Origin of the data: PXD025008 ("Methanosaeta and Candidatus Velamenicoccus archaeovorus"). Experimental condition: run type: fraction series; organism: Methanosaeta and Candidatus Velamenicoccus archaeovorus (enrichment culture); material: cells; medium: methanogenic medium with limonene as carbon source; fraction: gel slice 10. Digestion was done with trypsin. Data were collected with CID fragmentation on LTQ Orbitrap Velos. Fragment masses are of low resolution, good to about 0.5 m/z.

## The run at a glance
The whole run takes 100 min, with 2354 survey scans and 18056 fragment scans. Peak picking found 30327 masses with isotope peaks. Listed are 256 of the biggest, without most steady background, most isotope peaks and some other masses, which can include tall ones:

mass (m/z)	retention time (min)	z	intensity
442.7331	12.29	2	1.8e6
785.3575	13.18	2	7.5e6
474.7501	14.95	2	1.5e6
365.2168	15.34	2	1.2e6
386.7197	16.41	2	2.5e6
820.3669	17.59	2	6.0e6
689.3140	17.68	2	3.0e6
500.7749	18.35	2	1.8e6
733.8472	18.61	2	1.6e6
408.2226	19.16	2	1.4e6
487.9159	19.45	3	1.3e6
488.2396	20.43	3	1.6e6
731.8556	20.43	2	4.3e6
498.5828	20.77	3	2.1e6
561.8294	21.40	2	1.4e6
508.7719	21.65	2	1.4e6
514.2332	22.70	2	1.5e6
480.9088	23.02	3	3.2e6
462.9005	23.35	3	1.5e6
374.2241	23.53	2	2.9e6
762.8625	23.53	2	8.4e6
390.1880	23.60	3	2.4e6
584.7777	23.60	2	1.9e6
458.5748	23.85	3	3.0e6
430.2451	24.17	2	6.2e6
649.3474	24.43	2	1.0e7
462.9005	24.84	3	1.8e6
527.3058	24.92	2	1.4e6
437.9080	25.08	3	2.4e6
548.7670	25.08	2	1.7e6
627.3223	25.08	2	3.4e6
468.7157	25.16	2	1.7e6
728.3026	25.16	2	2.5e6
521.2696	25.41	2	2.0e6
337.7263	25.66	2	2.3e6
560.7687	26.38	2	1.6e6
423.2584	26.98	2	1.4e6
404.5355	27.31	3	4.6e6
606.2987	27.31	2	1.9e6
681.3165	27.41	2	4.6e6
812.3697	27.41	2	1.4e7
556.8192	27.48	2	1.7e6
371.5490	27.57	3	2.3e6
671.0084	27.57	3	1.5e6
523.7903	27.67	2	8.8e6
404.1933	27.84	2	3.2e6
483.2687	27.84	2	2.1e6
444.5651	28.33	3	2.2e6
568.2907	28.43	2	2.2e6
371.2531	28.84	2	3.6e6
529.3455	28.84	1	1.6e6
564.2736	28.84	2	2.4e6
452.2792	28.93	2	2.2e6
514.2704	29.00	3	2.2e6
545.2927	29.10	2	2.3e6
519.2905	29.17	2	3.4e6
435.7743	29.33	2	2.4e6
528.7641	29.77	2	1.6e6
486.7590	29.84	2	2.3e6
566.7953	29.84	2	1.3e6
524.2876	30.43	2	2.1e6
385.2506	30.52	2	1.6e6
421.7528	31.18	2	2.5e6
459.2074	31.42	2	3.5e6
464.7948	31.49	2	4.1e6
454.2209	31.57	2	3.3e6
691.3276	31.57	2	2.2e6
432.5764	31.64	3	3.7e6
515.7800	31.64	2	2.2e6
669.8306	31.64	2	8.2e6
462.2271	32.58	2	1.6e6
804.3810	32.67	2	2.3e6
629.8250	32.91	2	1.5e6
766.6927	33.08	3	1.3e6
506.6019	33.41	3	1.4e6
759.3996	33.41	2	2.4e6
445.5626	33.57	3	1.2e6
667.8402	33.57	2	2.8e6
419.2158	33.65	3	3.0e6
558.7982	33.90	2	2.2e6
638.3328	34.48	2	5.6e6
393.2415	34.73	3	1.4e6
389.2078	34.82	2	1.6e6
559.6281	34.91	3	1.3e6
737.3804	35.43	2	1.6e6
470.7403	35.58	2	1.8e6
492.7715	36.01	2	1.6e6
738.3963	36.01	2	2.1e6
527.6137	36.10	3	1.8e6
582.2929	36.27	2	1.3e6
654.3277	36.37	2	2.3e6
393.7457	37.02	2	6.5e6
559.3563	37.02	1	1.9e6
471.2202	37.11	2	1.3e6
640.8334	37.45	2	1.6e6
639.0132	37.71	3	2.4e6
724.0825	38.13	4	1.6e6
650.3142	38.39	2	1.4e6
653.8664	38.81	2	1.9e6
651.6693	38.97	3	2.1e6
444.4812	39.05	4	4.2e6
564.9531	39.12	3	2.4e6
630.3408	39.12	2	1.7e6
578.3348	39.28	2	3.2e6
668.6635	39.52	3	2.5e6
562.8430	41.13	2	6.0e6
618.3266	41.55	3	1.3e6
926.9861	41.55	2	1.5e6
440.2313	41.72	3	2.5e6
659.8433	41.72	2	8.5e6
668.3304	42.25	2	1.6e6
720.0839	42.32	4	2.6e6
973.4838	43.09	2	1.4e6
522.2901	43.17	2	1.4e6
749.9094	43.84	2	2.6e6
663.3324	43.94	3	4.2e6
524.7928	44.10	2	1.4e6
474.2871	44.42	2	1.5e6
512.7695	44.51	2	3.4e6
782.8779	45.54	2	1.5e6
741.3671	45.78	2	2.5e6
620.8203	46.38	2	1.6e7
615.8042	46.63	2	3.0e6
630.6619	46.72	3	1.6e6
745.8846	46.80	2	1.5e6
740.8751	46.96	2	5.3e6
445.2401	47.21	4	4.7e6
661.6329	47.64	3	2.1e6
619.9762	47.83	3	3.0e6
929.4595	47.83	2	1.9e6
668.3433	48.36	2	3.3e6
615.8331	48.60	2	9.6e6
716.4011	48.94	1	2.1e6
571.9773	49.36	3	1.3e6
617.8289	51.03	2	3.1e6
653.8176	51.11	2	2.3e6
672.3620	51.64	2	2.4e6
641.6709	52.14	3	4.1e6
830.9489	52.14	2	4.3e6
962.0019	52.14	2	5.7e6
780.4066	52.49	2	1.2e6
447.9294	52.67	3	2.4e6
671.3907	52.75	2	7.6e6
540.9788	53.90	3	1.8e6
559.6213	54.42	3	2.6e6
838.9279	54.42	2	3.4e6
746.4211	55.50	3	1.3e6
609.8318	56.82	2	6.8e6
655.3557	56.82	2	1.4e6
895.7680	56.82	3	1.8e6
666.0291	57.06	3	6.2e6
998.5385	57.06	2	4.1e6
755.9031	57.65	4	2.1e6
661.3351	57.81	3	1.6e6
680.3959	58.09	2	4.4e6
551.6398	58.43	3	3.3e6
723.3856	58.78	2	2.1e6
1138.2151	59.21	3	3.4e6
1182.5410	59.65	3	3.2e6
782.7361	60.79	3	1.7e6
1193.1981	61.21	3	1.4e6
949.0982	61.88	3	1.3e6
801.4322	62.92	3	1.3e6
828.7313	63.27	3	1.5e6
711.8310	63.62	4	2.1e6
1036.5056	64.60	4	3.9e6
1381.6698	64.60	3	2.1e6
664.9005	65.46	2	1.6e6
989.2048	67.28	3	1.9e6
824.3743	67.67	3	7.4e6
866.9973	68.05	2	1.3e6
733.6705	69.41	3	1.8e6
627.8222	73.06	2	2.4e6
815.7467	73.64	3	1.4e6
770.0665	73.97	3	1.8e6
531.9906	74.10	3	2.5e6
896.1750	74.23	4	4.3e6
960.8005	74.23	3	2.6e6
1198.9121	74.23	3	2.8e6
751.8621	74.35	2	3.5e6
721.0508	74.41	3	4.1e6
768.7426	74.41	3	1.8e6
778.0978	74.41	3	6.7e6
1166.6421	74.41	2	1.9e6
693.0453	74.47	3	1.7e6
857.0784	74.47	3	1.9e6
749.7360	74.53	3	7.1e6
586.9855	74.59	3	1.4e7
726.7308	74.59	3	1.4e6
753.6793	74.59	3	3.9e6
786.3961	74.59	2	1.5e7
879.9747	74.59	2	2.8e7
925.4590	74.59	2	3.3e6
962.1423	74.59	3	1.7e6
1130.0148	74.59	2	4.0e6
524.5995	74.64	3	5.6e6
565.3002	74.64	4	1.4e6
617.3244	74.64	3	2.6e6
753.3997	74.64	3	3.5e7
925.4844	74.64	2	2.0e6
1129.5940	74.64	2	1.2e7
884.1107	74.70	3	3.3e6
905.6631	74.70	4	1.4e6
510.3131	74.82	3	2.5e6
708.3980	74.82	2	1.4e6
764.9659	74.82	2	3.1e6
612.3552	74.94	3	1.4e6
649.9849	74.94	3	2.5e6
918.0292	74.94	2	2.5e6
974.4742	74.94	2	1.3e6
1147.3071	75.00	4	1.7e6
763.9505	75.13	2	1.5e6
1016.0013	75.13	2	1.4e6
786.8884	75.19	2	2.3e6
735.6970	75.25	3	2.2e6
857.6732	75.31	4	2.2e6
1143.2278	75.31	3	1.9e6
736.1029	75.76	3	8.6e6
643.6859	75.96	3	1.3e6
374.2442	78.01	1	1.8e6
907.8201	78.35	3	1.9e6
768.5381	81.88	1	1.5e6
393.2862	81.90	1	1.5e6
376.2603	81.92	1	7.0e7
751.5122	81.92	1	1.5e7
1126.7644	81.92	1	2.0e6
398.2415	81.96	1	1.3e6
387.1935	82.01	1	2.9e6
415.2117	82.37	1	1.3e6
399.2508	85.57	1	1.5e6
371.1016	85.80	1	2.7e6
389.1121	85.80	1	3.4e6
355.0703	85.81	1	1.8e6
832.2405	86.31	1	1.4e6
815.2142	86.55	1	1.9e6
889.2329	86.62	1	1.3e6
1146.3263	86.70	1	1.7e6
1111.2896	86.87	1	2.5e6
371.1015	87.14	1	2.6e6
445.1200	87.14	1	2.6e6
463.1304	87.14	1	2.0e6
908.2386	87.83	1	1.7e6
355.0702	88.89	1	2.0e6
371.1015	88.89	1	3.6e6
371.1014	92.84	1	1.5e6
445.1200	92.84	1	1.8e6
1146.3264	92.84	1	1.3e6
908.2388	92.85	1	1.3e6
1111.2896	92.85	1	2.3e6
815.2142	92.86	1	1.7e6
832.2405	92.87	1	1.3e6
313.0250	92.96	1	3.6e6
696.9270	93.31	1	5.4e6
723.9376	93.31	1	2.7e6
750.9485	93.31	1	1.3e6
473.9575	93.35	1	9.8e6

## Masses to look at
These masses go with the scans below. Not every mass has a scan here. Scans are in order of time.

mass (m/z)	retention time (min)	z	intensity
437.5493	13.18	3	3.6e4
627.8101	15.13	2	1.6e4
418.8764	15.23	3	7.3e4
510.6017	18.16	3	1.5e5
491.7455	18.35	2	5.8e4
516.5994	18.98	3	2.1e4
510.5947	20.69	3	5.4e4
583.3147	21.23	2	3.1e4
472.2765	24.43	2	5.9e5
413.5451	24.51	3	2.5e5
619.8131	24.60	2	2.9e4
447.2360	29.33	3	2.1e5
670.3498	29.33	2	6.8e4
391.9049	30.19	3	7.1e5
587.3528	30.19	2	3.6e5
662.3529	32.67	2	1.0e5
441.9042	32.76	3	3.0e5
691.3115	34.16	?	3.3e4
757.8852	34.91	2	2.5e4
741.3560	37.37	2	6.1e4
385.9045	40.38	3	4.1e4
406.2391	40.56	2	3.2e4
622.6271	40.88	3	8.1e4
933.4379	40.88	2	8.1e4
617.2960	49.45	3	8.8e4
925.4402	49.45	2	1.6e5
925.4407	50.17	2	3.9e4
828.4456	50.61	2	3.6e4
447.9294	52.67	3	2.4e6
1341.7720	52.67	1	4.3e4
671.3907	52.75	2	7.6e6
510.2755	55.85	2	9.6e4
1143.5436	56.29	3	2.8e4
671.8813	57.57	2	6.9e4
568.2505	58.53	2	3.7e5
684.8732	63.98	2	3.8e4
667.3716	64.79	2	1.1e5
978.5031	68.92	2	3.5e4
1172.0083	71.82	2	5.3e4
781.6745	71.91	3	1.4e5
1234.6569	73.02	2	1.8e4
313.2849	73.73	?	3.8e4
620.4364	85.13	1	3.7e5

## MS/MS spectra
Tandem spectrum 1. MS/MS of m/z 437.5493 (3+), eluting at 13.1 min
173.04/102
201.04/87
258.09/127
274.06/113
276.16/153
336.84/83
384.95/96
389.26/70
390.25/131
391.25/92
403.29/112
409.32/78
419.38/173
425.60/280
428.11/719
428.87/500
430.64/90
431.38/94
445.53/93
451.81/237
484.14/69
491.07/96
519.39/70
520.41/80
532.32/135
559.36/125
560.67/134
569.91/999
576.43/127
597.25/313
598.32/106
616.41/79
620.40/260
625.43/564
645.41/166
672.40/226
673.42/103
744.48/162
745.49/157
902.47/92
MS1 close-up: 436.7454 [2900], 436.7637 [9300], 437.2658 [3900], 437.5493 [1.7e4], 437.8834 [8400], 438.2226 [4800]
Proposed sequence: ATVHPSGEEEVR - 0.99
Assigned peaks:
b2: 173.04
y2: 274.06
b8^2+: 390.25
y3 or y7^2+: 403.29
b4: 409.32
y8^2+: 451.81
b10^2+: 519.39
y9^2+: 520.41
y4: 532.32
y10^2+: 569.91
y11^2+: 620.40
y8: 902.47

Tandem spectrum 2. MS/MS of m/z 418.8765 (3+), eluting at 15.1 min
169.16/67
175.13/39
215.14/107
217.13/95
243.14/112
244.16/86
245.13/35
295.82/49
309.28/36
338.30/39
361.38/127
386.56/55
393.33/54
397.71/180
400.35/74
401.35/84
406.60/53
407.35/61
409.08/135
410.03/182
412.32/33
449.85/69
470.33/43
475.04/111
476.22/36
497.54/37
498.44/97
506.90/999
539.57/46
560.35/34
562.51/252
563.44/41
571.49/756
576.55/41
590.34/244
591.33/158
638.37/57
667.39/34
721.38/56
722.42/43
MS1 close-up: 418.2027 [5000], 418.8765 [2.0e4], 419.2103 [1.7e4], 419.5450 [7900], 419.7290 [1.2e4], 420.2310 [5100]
Proposed sequence: IENLM[Oxidation]QEHPK - 0.99
Assigned peaks:
a2: 215.14
b2: 243.14
b5^2+: 309.28
y6^2+: 393.33
y7^2+: 449.85
b4: 470.33
y8^2+: 506.90
y9-H2O^2+: 562.51
y9^2+: 571.49
y5: 638.37

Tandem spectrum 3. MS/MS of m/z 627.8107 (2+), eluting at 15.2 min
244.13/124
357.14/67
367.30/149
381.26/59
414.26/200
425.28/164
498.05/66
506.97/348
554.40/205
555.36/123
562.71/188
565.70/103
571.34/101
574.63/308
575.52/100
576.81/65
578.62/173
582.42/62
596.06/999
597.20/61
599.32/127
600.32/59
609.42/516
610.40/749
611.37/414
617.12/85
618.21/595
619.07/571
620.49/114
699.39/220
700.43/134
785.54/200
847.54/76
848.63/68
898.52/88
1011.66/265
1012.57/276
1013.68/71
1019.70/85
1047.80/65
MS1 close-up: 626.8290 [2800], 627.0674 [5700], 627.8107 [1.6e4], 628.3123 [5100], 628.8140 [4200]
Proposed sequence: IENLM[Oxidation]QEHPK - 0.99
Assigned peaks:
y2: 244.13
b3: 357.14
y3: 381.26
y8^2+: 506.97
y9^2+: 571.34
b5-H2O: 599.32
y5-H2O: 620.49
y6: 785.54
y7: 898.52
b8: 1011.66
y8: 1012.57
y8 M+1: 1013.68

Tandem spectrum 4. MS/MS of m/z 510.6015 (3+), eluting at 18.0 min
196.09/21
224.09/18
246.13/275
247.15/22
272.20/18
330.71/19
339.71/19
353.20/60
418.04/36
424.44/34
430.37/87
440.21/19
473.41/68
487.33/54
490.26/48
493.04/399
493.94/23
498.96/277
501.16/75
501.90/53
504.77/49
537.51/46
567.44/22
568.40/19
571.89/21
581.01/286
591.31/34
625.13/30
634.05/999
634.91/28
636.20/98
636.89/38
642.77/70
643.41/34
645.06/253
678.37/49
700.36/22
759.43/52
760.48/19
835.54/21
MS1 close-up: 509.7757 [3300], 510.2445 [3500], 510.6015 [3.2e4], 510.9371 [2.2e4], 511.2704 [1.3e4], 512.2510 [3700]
Proposed sequence: QIQSKPGLSTEDAR - 0.99
Assigned peaks:
y2: 246.13
y12^3+: 430.37
y4: 490.26
y10^2+: 537.51
b5-H2O: 567.44
y11^2+: 581.01
y5: 591.31
b12-H2O^2+: 634.05
y12-H2O^2+ or y12-NH3^2+: 636.20
b12^2+: 642.77
y12^2+: 645.06
b8-NH3: 835.54

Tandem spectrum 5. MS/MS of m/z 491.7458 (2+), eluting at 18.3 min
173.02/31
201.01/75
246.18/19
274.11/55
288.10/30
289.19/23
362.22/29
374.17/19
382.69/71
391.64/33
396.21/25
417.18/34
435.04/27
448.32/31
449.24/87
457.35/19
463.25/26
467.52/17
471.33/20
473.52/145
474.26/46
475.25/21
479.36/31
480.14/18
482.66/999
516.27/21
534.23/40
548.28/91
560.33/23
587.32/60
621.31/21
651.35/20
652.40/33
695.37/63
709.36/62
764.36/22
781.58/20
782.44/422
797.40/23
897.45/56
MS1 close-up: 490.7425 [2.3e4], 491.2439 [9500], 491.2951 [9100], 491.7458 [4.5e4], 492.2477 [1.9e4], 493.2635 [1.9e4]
Proposed sequence: AESFVSGASK - 0.99
Assigned peaks:
a2: 173.02
b2: 201.01
y4: 362.22
b4-H2O: 417.18
b4: 435.04
y5: 449.24
p-H2O^2+: 482.66
b5-H2O: 516.27
b5: 534.23
y6: 548.28
b6: 621.31
y7: 695.37
y8-H2O: 764.36
y8: 782.44

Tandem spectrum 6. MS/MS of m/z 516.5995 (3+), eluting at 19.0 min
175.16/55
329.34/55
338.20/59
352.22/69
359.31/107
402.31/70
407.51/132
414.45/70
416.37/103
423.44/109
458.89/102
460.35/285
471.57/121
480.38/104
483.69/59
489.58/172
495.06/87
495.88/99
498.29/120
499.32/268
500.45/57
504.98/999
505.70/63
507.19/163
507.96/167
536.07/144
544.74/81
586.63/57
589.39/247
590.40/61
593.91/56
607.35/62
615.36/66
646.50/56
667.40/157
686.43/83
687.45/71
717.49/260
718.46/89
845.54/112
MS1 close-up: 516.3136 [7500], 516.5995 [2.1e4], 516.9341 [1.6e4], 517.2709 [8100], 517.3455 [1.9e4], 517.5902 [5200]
Proposed sequence: QKDM[Oxidation]IAQQETIAR - 0.99
Assigned peaks:
y1: 175.16
b6^2+: 352.22
y3: 359.31
y7-H2O^2+: 414.45
b7^2+: 416.37
y7^2+: 423.44
y8^2+: 458.89
y4: 460.35
b8^2+: 480.38
b9^2+: 544.74
y5: 589.39
y5 M+1: 590.40
b5-NH3: 615.36
y11^2+: 646.50
y6: 717.49
y6 M+1: 718.46
y7: 845.54

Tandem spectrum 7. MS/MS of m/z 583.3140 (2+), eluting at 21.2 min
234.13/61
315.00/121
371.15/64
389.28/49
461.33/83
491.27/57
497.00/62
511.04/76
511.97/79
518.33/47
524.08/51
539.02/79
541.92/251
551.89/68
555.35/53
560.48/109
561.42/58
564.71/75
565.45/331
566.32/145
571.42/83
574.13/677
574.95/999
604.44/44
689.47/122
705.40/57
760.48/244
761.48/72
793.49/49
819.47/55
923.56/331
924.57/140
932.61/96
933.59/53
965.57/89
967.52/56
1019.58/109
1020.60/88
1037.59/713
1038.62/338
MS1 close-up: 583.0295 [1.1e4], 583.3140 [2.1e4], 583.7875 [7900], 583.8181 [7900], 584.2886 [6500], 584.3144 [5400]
Proposed sequence: KNYAEVNLSK - 0.99
Assigned peaks:
y2: 234.13
b3-NH3: 389.28
y4: 461.33
y5: 560.48
p-H2O^2+: 574.13
y6: 689.47
b6: 705.40
y7: 760.48
y7 M+1: 761.48
b7: 819.47
y8: 923.56
y8 M+1: 924.57
b8: 932.61
b8 M+1: 933.59
b9: 1019.58
y9: 1037.59
y9 M+1: 1038.62

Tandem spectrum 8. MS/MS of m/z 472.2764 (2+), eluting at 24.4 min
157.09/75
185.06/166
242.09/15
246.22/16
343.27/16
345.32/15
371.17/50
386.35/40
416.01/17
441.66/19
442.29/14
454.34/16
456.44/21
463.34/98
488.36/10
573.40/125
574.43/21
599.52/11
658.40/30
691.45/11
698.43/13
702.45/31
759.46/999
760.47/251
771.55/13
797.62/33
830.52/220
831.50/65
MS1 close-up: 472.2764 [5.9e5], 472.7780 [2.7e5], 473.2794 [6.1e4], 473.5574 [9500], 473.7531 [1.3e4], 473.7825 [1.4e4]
Proposed sequence: IAGEVEVVK - 0.99
Assigned peaks:
a2: 157.09
b2: 185.06
y2: 246.22
y3: 345.32
b4: 371.17
y4-H2O: 456.44
p-H2O^2+: 463.34
y5: 573.40
y5 M+1: 574.43
b7: 698.43
y6: 702.45
y7: 759.46
y7 M+1: 760.47
b8: 797.62
y8: 830.52
y8 M+1: 831.50

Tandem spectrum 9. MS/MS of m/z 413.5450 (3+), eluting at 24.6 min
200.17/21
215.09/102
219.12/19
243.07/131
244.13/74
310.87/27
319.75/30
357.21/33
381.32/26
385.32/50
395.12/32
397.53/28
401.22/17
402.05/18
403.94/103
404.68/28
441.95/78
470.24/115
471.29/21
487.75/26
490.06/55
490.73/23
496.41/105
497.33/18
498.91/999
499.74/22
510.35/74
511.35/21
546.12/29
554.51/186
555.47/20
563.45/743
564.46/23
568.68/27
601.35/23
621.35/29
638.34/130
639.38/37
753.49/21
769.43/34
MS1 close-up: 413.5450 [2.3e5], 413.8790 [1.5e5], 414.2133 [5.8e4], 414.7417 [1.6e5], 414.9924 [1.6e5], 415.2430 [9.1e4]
Against scan 3, the neutral mass is about 15.99 Da lighter. Recurring here: scan 3's b3 and y3. Shifted by that mass, divided by the ion's charge: that scan's y6 to 769.43, y8^2+ to 498.91, y9^2+ to 563.45.
Proposed sequence: IENLMQEHPK - 0.99
Assigned peaks:
a2: 215.09
b2: 243.07
y5^2+: 319.75
b3: 357.21
y3: 381.32
y6^2+: 385.32
y7^2+: 441.95
b4: 470.24
b4 M+1: 471.29
y8^2+: 498.91
y4: 510.35
y4 M+1: 511.35
y9-H2O^2+: 554.51
y9^2+: 563.45
b5: 601.35
y5-NH3: 621.35
y5: 638.34
y5 M+1: 639.38
y6: 769.43

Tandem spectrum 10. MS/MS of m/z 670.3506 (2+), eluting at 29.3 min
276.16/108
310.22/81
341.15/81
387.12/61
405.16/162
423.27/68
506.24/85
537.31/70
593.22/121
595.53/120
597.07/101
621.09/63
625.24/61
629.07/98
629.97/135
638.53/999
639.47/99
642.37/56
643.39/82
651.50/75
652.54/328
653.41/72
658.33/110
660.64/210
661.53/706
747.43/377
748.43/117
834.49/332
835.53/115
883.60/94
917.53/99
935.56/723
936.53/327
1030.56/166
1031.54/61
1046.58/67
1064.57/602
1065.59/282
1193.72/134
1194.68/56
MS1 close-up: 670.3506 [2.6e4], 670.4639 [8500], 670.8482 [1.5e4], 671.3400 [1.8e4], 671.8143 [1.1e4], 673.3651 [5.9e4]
Proposed sequence: M[Oxidation]KETSPLNLYK - 0.99
Assigned peaks:
b2: 276.16
y2: 310.22
b3-H2O: 387.12
b3: 405.16
y3: 423.27
b4: 506.24
y4: 537.31
b5: 593.22
y10^2+: 597.07
p-H2O^2+: 661.53
y6: 747.43
y6 M+1: 748.43
y7: 834.49
y7 M+1: 835.53
b8 or y8-H2O: 917.53
y8: 935.56
y8 M+1: 936.53
b9: 1030.56
b9 M+1: 1031.54
y9-H2O: 1046.58
y9: 1064.57
y9 M+1: 1065.59
b10: 1193.72
b10 M+1: 1194.68

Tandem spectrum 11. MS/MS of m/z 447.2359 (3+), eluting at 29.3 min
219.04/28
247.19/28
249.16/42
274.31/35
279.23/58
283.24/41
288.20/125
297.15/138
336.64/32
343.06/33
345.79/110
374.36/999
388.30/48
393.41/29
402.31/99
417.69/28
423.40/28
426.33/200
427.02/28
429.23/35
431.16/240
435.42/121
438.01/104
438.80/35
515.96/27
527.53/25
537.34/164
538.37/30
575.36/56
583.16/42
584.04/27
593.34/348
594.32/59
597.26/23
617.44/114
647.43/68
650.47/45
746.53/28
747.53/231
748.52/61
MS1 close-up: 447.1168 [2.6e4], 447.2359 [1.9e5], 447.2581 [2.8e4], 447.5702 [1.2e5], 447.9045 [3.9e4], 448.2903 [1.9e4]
The same neutral mass as scan 10, in a different charge state and at about the same time. The peaks in common include scan 10's b5, y3, y4 and y6.
Proposed sequence: M[Oxidation]KETSPLNLYK - 0.99
Assigned peaks:
b5-H2O^2+: 288.20
b5^2+: 297.15
b6^2+: 345.79
y6^2+: 374.36
b3-NH3: 388.30
b7^2+: 402.31
y3: 423.40
b9^2+: 515.96
y4: 537.34
y4 M+1: 538.37
b5-H2O: 575.36
b5: 593.34
b5 M+1: 594.32
y5: 650.47
y6: 747.53
y6 M+1: 748.52

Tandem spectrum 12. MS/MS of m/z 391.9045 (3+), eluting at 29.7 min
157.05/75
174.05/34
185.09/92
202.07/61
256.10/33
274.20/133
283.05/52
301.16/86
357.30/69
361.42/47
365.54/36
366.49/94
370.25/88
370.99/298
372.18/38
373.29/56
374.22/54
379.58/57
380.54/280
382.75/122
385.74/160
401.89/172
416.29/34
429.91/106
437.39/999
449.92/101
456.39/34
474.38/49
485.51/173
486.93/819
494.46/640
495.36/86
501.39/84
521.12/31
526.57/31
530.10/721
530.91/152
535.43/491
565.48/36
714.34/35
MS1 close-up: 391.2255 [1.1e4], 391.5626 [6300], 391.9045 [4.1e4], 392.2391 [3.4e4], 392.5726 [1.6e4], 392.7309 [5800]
Proposed sequence: NSVAGPFIIKK - 0.99
Assigned peaks:
a2: 174.05
b2-NH3: 185.09
b2: 202.07
b3-H2O: 283.05
b3: 301.16
y3-H2O: 370.25
y6^2+: 373.29
y7^2+: 401.89
y8^2+: 437.39
y9^2+: 486.93
y4: 501.39
y10^2+: 530.10

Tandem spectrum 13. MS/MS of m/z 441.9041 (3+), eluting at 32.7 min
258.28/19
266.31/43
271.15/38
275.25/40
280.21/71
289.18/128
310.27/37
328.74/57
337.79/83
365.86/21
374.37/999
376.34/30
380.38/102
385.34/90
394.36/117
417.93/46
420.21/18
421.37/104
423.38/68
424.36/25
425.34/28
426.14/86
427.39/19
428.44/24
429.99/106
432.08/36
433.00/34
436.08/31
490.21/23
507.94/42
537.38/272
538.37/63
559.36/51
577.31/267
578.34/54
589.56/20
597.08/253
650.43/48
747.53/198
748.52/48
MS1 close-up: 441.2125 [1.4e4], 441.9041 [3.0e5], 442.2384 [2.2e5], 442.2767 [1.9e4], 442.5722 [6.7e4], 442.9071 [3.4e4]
Relative to scan 11, the neutral mass is about 16.00 Da lighter. Recurring here: scan 11's y3, y4, y5, y6 and y6^2+. Shifted by that mass, divided by the ion's charge: that scan's b5 to 577.31, b5^2+ to 289.18, b6^2+ to 337.79, b7^2+ to 394.36, b9^2+ to 507.94.
Proposed sequence: MKETSPLNLYK - 0.99
Assigned peaks:
b5^2+: 289.18
y2: 310.27
b6^2+: 337.79
y6^2+: 374.37
b7-H2O^2+: 385.34
b7^2+: 394.36
y7^2+: 417.93
y3: 423.38
y3 M+1: 424.36
b4: 490.21
b9^2+: 507.94
y4: 537.38
y4 M+1: 538.37
b5-H2O: 559.36
b5: 577.31
b5 M+1: 578.34
y10^2+: 597.08
y5: 650.43
y6: 747.53
y6 M+1: 748.52

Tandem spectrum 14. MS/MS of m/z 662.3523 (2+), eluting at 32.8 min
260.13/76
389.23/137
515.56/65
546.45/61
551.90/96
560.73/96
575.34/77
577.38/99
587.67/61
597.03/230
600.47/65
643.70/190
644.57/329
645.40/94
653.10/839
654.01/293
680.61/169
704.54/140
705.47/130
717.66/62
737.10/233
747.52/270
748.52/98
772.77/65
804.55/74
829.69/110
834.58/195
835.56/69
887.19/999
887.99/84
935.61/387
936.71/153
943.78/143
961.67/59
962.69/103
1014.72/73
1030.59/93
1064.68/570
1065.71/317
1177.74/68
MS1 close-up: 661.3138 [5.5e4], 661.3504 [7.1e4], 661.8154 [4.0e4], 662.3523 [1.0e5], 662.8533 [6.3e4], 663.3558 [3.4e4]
Same neutral mass as scan 13, in a different charge state and at about the same time. Shared peaks include scan 13's b5, y6 and y10^2+.
Proposed sequence: MKETSPLNLYK - 0.99
Assigned peaks:
b2: 260.13
b3: 389.23
b5: 577.38
y10^2+: 597.03
p-H2O^2+: 653.10
y6: 747.52
y6 M+1: 748.52
y7: 834.58
y7 M+1: 835.56
y8: 935.61
y8 M+1: 936.71
b9: 1014.72
y9: 1064.68
y9 M+1: 1065.71
b10: 1177.74

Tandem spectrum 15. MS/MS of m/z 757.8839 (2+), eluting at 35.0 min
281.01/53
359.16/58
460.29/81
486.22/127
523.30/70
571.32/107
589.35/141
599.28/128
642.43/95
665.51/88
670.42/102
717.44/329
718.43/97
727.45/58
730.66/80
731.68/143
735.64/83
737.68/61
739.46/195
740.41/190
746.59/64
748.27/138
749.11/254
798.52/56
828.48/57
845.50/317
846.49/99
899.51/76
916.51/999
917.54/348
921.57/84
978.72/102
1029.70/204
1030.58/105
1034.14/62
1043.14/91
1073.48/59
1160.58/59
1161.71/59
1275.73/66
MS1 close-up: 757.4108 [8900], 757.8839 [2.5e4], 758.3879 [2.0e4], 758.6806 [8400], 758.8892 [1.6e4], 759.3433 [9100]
Compared with scan 6, this peptide measures about 33.02 Da lighter. Shared peaks include that scan's y4, y5, y6 and y7.
Proposed sequence: [Gln->pyro-Glu]-QKDMIAQQETIAR - 0.99
Assigned peaks:
y4: 460.29
b4: 486.22
a5 or y5-H2O: 571.32
y5: 589.35
b5: 599.28
b6: 670.42
y6: 717.44
y6 M+1: 718.43
p-H2O^2+: 749.11
b7: 798.52
y7-NH3: 828.48
y7: 845.50
y7 M+1: 846.49
y8-NH3: 899.51
y8: 916.51
y8 M+1: 917.54
y9: 1029.70
y9 M+1: 1030.58
y10: 1160.58
y11: 1275.73

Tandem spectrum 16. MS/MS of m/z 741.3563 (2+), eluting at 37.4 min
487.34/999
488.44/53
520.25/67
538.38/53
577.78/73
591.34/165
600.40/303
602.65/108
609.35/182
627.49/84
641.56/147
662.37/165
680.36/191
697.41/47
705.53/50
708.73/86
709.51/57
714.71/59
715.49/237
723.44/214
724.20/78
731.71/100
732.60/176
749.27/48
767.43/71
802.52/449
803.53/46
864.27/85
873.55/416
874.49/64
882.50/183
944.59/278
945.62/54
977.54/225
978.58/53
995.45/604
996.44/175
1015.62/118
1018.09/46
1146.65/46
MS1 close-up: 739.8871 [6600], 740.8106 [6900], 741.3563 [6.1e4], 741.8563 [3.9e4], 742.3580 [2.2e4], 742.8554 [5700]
Proposed sequence: TYAMAAASDLPNTR - 0.99
Assigned peaks:
y4: 487.34
y4 M+1: 488.44
b5-H2O: 520.25
b5: 538.38
b6-H2O: 591.34
y5: 600.40
b6: 609.35
b7-H2O: 662.37
b7: 680.36
y6-H2O: 697.41
y6: 715.49
p-H2O^2+: 732.60
b8: 767.43
y7: 802.52
y7 M+1: 803.53
y8: 873.55
y8 M+1: 874.49
b9: 882.50
y9: 944.59
y9 M+1: 945.62
b10-H2O: 977.54
b10-H2O M+1: 978.58
b10: 995.45
b10 M+1: 996.44
y10: 1015.62
y11: 1146.65

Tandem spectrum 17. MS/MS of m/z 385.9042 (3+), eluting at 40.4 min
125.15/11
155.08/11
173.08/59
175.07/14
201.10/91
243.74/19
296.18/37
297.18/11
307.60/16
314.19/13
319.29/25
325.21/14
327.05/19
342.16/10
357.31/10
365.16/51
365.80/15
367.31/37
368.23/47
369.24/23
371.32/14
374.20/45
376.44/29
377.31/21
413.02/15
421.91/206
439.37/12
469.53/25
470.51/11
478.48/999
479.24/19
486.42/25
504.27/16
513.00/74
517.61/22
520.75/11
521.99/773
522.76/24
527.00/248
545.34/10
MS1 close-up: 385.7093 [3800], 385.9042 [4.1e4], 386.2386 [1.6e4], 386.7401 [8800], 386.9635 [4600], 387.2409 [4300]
Proposed sequence: LSLLDKPEKI - 0.99
Assigned peaks:
a2: 173.08
b2: 201.10
b3-H2O: 296.18
y6^2+: 365.16
y7^2+: 421.91
y8^2+: 478.48
y4: 486.42
y9^2+: 521.99

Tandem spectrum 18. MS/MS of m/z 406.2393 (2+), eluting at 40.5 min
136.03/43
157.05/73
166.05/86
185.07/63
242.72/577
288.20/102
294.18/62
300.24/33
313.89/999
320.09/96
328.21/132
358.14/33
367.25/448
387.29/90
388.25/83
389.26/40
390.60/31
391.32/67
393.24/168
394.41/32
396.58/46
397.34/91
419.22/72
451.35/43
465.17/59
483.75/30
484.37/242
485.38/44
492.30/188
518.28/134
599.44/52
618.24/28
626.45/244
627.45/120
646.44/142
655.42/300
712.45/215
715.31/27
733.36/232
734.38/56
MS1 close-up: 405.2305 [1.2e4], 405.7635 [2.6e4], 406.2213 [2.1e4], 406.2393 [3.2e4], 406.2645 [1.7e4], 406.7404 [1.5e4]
Proposed sequence: VGYVVKF - 0.99
Assigned peaks:
Y immonium: 136.03
b2: 157.05
y1: 166.05
y2: 294.18
b3: 320.09
y5^2+: 328.21
a4: 391.32
y3: 393.24
y3 M+1: 394.41
p-H2O^2+: 397.34
b4: 419.22
y4: 492.30
b5: 518.28
b6: 646.44
y5: 655.42
y6: 712.45

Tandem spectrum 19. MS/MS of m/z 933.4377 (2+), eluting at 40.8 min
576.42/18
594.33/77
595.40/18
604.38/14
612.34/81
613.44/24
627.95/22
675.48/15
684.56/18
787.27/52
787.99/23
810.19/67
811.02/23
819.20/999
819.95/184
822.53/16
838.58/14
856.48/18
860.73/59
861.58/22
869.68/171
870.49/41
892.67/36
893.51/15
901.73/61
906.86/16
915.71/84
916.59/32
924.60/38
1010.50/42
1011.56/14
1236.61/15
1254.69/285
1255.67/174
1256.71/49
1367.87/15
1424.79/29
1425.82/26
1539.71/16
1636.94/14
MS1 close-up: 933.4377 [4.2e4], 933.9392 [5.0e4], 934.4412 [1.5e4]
Proposed sequence: GATPN[Deamidated]GLPFSTM[Oxidation]AGQTGGGK - 0.95
Assigned peaks:
b7-H2O: 594.33
y7: 604.38
b7: 612.34
b7 M+1: 613.44
y13^2+: 627.95
y8: 675.48
y17-H2O^2+: 810.19
y17^2+: 819.20
y9: 822.53
b9: 856.48
y18^2+: 869.68
a10: 915.71
p-H2O^2+: 924.60
y11: 1010.50
y11 M+1: 1011.56
y13: 1254.69
y13 M+1: 1255.67
y15: 1424.79
y15 M+1: 1425.82

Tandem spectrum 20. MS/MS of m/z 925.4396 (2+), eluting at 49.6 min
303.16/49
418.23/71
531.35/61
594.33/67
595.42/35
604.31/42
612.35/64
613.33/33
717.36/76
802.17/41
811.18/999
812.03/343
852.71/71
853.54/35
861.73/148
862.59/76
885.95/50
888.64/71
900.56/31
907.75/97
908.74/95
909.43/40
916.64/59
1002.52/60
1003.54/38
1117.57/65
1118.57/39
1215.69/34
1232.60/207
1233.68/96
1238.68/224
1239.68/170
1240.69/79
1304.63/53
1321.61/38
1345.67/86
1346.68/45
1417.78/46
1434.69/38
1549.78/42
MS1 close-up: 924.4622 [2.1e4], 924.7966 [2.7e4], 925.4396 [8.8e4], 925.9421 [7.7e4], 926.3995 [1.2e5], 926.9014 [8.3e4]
Relative to scan 19, the neutral mass is about 16.00 Da lighter. Recurring here: scan 19's b7 and y7. Shifted by that mass, divided by the ion's charge: that scan's y13 to 1238.68, y17^2+ to 811.18, y18^2+ to 861.73.
Proposed sequence: GATPN[Deamidated]GLPFSTMAGQTGGGK - 0.85
Assigned peaks:
b7-H2O: 594.33
y7: 604.31
b7: 612.35
b7 M+1: 613.33
y17^2+: 811.18
y18^2+: 861.73
y10: 907.75
p-H2O^2+: 916.64
y13: 1238.68
y13 M+1: 1239.68

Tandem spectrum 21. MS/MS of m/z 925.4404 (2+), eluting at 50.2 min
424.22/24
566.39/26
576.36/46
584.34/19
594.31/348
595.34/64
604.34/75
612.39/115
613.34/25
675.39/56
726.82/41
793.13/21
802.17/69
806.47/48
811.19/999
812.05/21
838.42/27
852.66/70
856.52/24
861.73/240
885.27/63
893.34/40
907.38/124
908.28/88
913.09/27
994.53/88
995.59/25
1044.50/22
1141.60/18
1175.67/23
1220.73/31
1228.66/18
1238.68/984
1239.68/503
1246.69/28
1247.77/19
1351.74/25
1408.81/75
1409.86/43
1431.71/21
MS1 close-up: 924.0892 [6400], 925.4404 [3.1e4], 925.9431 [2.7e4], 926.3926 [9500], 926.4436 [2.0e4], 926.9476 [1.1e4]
The same precursor as scan 20. Shared peaks include scan 20's b7, y7, y10, y13, y17^2+ and y18^2+.
Proposed sequence: GATPN[Deamidated]GLPFSTMAGQTGGGK - 0.95
Assigned peaks:
b5-H2O: 424.22
a7: 584.34
b7-H2O: 594.31
y7: 604.34
b7: 612.39
b7 M+1: 613.34
y8: 675.39
y9: 806.47
y17^2+: 811.19
b9-H2O: 838.42
b9: 856.52
y18^2+: 861.73
y10: 907.38
y10 M+1: 908.28
y11: 994.53
y11 M+1: 995.59
b11: 1044.50
y12: 1141.60
b12: 1175.67
y13-H2O: 1220.73
b13-H2O: 1228.66
y13: 1238.68
y13 M+1: 1239.68
b13: 1246.69
b13 M+1: 1247.77
y14: 1351.74
y15: 1408.81
y15 M+1: 1409.86
b15: 1431.71

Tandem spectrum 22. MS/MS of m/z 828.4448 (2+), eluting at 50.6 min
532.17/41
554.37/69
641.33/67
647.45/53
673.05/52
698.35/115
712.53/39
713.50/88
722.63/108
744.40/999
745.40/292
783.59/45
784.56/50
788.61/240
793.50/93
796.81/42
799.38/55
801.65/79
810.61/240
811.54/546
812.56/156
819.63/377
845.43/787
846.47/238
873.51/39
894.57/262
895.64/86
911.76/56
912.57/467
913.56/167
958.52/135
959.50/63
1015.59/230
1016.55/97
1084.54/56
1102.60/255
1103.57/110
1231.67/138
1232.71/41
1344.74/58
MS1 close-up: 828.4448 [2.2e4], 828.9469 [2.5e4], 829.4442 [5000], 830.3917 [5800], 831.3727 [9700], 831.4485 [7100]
Proposed sequence: IVVLESGLTPDEEVR - 0.99
Assigned peaks:
y4: 532.17
b5: 554.37
b6: 641.33
y5: 647.45
y12^2+: 673.05
b7: 698.35
y13-H2O^2+: 713.50
y13^2+: 722.63
y6: 744.40
y6 M+1: 745.40
a8: 783.59
b8-H2O: 793.50
b8: 811.54
b8 M+1: 812.56
p-H2O^2+: 819.63
y7: 845.43
y7 M+1: 846.47
b9-H2O: 894.57
b9-H2O M+1: 895.64
b9: 912.57
b9 M+1: 913.56
y8: 958.52
y8 M+1: 959.50
y9: 1015.59
y9 M+1: 1016.55
y10-H2O: 1084.54
y10: 1102.60
y10 M+1: 1103.57
y11: 1231.67
y11 M+1: 1232.71
y12: 1344.74

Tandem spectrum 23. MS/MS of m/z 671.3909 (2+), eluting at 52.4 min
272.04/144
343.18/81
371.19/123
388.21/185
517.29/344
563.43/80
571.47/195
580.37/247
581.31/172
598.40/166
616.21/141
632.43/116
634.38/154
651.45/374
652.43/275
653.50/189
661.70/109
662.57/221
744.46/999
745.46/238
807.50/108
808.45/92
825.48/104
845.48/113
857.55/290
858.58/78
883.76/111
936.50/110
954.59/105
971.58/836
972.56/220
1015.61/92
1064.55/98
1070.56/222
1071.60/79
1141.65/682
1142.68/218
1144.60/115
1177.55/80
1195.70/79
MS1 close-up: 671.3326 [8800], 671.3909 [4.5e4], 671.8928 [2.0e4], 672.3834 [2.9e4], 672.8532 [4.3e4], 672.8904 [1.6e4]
Proposed sequence: TVAVNLAGVEGALK - 0.99
Assigned peaks:
b3: 272.04
a4: 343.18
b4: 371.19
y4: 388.21
y5: 517.29
y12^2+: 571.47
b6-H2O: 580.37
b6: 598.40
y6: 616.21
b7-H2O: 651.45
p-H2O^2+: 662.57
y8: 744.46
y8 M+1: 745.46
b9-H2O: 807.50
b9: 825.48
y9: 857.55
y9 M+1: 858.58
b10-H2O: 936.50
b10: 954.59
y10: 971.58
y10 M+1: 972.56
b12-H2O: 1064.55
y11: 1070.56
y11 M+1: 1071.60
y12: 1141.65
y12 M+1: 1142.68
b13-H2O: 1177.55
b13: 1195.70

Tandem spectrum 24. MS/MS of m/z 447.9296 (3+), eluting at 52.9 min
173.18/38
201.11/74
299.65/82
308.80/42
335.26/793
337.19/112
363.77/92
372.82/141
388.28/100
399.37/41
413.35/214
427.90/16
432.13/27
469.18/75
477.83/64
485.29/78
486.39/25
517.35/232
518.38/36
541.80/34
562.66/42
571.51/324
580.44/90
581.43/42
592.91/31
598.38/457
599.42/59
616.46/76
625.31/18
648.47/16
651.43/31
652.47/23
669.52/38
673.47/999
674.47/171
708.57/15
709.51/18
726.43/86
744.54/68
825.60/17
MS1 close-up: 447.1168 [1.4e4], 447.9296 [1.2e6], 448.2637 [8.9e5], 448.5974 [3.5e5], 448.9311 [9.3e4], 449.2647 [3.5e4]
The same neutral mass as scan 23, in a different charge state. Shared peaks include that scan's b9, y4, y5, y6, y8 and y12^2+.
Proposed sequence: TVAVNLAGVEGALK - 0.99
Assigned peaks:
a2: 173.18
b2: 201.11
b6^2+ or y6-H2O^2+: 299.65
y6^2+: 308.80
b7^2+: 335.26
y7^2+: 337.19
b8^2+ or y8-H2O^2+: 363.77
y8^2+: 372.82
y4: 388.28
b9^2+: 413.35
b5: 485.29
y5: 517.35
y5 M+1: 518.38
b12^2+: 541.80
y12^2+: 571.51
b6-H2O: 580.44
b6 or b13^2+: 598.38
y6: 616.46
b7-H2O: 651.43
b7: 669.52
y7: 673.47
y7 M+1: 674.47
b8: 726.43
y8: 744.54
b9: 825.60

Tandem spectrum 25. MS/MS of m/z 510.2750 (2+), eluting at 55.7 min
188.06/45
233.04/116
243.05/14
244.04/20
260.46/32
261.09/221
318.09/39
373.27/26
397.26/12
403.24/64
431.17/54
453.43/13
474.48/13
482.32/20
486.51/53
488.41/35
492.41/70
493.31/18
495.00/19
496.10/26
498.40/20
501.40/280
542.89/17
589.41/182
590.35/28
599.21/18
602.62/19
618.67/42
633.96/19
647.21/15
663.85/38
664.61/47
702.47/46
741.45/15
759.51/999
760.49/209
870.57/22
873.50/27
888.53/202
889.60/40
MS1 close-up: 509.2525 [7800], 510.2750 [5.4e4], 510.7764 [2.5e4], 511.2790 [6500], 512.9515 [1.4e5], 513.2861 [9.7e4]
Proposed sequence: MEGLTDILK - 0.99
Assigned peaks:
a2: 233.04
b2: 261.09
b3: 318.09
y3: 373.27
a4: 403.24
b4: 431.17
y4: 488.41
p-H2O^2+: 501.40
y5: 589.41
y5 M+1: 590.35
y6: 702.47
y7-H2O: 741.45
y7: 759.51
y7 M+1: 760.49
y8-H2O: 870.57
b8: 873.50
y8: 888.53
y8 M+1: 889.60

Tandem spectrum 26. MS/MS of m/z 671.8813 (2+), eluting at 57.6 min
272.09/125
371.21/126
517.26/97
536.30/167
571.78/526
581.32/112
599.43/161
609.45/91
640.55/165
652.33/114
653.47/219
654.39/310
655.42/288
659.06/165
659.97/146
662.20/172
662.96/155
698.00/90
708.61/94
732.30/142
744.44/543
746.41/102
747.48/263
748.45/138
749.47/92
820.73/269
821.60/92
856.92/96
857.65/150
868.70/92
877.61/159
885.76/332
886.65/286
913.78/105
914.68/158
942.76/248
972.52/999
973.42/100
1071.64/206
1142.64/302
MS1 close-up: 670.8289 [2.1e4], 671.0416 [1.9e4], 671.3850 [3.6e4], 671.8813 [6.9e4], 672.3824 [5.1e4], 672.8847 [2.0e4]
Relative to scan 23, this peptide measures about 0.98 Da heavier. The peaks in common include that scan's b3, b4, y5, y8, y9 and y12^2+.
Proposed sequence: TVAVN[Deamidated]LAGVEGALK - 0.90
Assigned peaks:
b3: 272.09
b4: 371.21
y5: 517.26
y11^2+: 536.30
y12^2+: 571.78
b6-H2O: 581.32
b6: 599.43
b7-H2O: 652.33
b7-NH3: 653.47
y8: 744.44
y9: 857.65
y10: 972.52
y10 M+1: 973.42
y11: 1071.64
y12: 1142.64

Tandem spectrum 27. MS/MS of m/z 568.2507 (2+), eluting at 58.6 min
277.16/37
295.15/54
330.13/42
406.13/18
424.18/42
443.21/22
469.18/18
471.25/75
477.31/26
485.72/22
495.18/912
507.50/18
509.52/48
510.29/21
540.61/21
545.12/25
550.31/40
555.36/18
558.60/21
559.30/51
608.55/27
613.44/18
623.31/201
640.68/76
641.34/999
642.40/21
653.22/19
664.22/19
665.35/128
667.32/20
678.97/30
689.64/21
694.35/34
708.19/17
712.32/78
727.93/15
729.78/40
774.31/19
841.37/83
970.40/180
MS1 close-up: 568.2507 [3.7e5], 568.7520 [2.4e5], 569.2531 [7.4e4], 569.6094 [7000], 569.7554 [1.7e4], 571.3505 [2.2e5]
Proposed sequence: SYGYGIAEEF - 0.99
Assigned peaks:
y2-H2O: 277.16
y2: 295.15
y3: 424.18
a4: 443.21
b4: 471.25
y4: 495.18
p-H2O^2+: 559.30
b6-H2O: 623.31
b6: 641.34
b6 M+1: 642.40
y6: 665.35
b7-H2O: 694.35
b7: 712.32
b8: 841.37
b9: 970.40

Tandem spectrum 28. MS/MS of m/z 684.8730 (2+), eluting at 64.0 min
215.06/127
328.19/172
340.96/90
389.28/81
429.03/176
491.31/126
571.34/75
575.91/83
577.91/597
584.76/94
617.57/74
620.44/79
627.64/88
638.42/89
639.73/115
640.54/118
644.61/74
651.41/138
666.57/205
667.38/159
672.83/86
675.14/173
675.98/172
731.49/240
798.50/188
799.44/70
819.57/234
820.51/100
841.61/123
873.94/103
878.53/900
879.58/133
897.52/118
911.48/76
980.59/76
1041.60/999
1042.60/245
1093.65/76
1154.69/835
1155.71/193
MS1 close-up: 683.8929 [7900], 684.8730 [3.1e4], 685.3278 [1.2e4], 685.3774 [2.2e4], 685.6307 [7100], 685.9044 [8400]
Proposed sequence: TLLYFNDIIEK - 0.99
Assigned peaks:
b2: 215.06
b3: 328.19
y3: 389.28
b4: 491.31
y9^2+: 577.91
y5: 617.57
b5-H2O: 620.44
b5: 638.42
y6: 731.49
y7: 878.53
y7 M+1: 879.58
b8: 980.59
y8: 1041.60
y8 M+1: 1042.60
b9: 1093.65
y9: 1154.69
y9 M+1: 1155.71

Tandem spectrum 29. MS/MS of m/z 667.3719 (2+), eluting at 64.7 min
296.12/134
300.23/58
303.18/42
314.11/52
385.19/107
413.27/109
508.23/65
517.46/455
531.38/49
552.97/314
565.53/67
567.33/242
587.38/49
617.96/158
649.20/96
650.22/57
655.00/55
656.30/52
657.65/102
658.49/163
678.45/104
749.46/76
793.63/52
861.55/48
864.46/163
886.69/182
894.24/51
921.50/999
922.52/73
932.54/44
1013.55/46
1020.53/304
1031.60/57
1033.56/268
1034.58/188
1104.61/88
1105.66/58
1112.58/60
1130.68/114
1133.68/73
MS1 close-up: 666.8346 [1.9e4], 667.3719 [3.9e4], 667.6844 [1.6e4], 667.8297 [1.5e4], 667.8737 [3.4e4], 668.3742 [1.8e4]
Proposed sequence: LSLVGDAFEVVGK - 0.99
Assigned peaks:
b3-H2O: 296.12
y3: 303.18
b3: 314.11
y4-NH3 or a4: 385.19
b4: 413.27
y5: 531.38
b6-H2O or y11^2+: 567.33
b7: 656.30
p-H2O^2+: 658.49
y6: 678.45
y7: 749.46
y8: 864.46
y9: 921.50
y9 M+1: 922.52
b9: 932.54
b10-H2O: 1013.55
y10: 1020.53
b10: 1031.60
b11-H2O: 1112.58
b11: 1130.68
y11: 1133.68

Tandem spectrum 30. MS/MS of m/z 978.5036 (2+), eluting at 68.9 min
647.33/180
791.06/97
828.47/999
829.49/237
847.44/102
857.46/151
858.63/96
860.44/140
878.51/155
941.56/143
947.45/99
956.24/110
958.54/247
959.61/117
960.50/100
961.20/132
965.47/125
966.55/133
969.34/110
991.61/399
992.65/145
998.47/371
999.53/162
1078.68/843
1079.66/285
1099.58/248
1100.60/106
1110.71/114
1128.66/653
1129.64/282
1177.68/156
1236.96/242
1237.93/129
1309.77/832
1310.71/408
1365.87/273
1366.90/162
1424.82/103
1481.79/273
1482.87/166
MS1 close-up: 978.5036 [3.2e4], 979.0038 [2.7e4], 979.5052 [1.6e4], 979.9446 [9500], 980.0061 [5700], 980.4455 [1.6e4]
Proposed sequence: FDLVGDPLTGLPDDSPAVK - 0.99
Assigned peaks:
b6: 647.33
y16^2+: 791.06
y8: 828.47
y17^2+: 847.44
b8: 857.46
b8 M+1: 858.63
y9: 941.56
b9: 958.54
b9 M+1: 959.61
y10: 998.47
y10 M+1: 999.53
y11: 1099.58
y11 M+1: 1100.60
b11-H2O: 1110.71
b11: 1128.66
b11 M+1: 1129.64
y13: 1309.77
y13 M+1: 1310.71
y14: 1424.82
y15: 1481.79
y15 M+1: 1482.87

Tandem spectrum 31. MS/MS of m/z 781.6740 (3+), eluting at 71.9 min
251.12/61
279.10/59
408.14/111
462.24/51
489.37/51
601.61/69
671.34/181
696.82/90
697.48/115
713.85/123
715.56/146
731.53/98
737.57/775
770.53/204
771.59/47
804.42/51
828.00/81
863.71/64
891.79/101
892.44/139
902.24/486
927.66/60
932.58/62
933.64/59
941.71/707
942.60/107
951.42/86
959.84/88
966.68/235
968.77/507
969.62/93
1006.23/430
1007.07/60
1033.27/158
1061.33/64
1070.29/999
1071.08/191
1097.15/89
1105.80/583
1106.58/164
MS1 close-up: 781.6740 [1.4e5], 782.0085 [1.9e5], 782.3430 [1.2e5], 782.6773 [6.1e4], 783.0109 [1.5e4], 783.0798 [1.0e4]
Proposed sequence: DYEPLYHPDYVFDQVEQAD - 0.99
Assigned peaks:
a2: 251.12
b2: 279.10
b3: 408.14
y4: 462.24
y6-H2O: 671.34
b11^2+: 696.82
b12^2+: 770.53
y7: 804.42
b13^2+: 828.00
y14^2+: 863.71
b14^2+: 891.79
b15-H2O^2+: 932.58
b15^2+: 941.71
y8: 951.42
y16^2+: 968.77
b16^2+: 1006.23
y17^2+: 1033.27
b17^2+: 1070.29
b18^2+: 1105.80

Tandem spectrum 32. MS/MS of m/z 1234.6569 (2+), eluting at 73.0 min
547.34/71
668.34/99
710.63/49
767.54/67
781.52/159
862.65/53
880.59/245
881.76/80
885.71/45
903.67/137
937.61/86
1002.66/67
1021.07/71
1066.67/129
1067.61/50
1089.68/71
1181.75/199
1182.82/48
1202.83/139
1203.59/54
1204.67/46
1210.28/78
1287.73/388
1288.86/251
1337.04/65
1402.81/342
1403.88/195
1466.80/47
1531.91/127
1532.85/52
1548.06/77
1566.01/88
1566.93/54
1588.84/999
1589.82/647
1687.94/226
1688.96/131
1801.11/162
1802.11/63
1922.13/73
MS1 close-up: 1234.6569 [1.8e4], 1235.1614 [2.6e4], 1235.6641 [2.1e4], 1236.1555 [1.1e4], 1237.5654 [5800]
Proposed sequence: VLVADGLLVGEDPTSVQEVTDLAK - 0.90
Assigned peaks:
y5: 547.34
b7: 668.34
b8: 781.52
b9-H2O: 862.65
b9: 880.59
b9 M+1: 881.76
y8: 903.67
b10: 937.61
y9: 1002.66
b11: 1066.67
b11 M+1: 1067.61
y10: 1089.68
b12: 1181.75
b12 M+1: 1182.82
y12: 1287.73
y12 M+1: 1288.86
y13: 1402.81
y13 M+1: 1403.88
b15: 1466.80
y14: 1531.91
y14 M+1: 1532.85
b16: 1566.01
b16 M+1: 1566.93
y15: 1588.84
y15 M+1: 1589.82
y16: 1687.94
y16 M+1: 1688.96
y17: 1801.11
y17 M+1: 1802.11
b19: 1922.13

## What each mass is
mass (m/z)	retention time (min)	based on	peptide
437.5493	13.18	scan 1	ATVHPSGEEEVR
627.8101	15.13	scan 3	IENLM[Oxidation]QEHPK
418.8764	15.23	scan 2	IENLM[Oxidation]QEHPK
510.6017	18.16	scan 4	QIQSKPGLSTEDAR
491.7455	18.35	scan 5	AESFVSGASK
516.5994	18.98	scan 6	QKDM[Oxidation]IAQQETIAR
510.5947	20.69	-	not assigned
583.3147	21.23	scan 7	KNYAEVNLSK
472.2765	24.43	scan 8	IAGEVEVVK
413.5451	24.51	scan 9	IENLMQEHPK
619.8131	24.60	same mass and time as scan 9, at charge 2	IENLMQEHPK
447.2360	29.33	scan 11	M[Oxidation]KETSPLNLYK
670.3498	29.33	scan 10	M[Oxidation]KETSPLNLYK
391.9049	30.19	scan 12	NSVAGPFIIKK
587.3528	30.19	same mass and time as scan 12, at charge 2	NSVAGPFIIKK
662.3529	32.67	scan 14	MKETSPLNLYK
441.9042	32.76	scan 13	MKETSPLNLYK
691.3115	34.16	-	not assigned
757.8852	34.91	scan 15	[Gln->pyro-Glu]-QKDMIAQQETIAR
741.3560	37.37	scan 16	TYAMAAASDLPNTR
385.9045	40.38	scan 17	LSLLDKPEKI
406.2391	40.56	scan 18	VGYVVKF
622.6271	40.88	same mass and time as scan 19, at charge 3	GATPN[Deamidated]GLPFSTM[Oxidation]AGQTGGGK
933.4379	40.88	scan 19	GATPN[Deamidated]GLPFSTM[Oxidation]AGQTGGGK
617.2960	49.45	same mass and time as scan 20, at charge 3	GATPN[Deamidated]GLPFSTMAGQTGGGK
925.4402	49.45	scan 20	GATPN[Deamidated]GLPFSTMAGQTGGGK
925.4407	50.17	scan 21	GATPN[Deamidated]GLPFSTMAGQTGGGK
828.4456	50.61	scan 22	IVVLESGLTPDEEVR
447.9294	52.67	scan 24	TVAVNLAGVEGALK
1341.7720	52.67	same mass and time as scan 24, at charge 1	TVAVNLAGVEGALK
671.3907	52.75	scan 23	TVAVNLAGVEGALK
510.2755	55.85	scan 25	MEGLTDILK
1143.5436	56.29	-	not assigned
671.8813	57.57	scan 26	TVAVN[Deamidated]LAGVEGALK
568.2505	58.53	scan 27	SYGYGIAEEF
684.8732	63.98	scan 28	TLLYFNDIIEK
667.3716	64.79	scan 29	LSLVGDAFEVVGK
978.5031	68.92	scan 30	FDLVGDPLTGLPDDSPAVK
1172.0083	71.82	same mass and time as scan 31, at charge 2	DYEPLYHPDYVFDQVEQAD
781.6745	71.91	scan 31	DYEPLYHPDYVFDQVEQAD
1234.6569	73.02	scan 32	VLVADGLLVGEDPTSVQEVTDLAK
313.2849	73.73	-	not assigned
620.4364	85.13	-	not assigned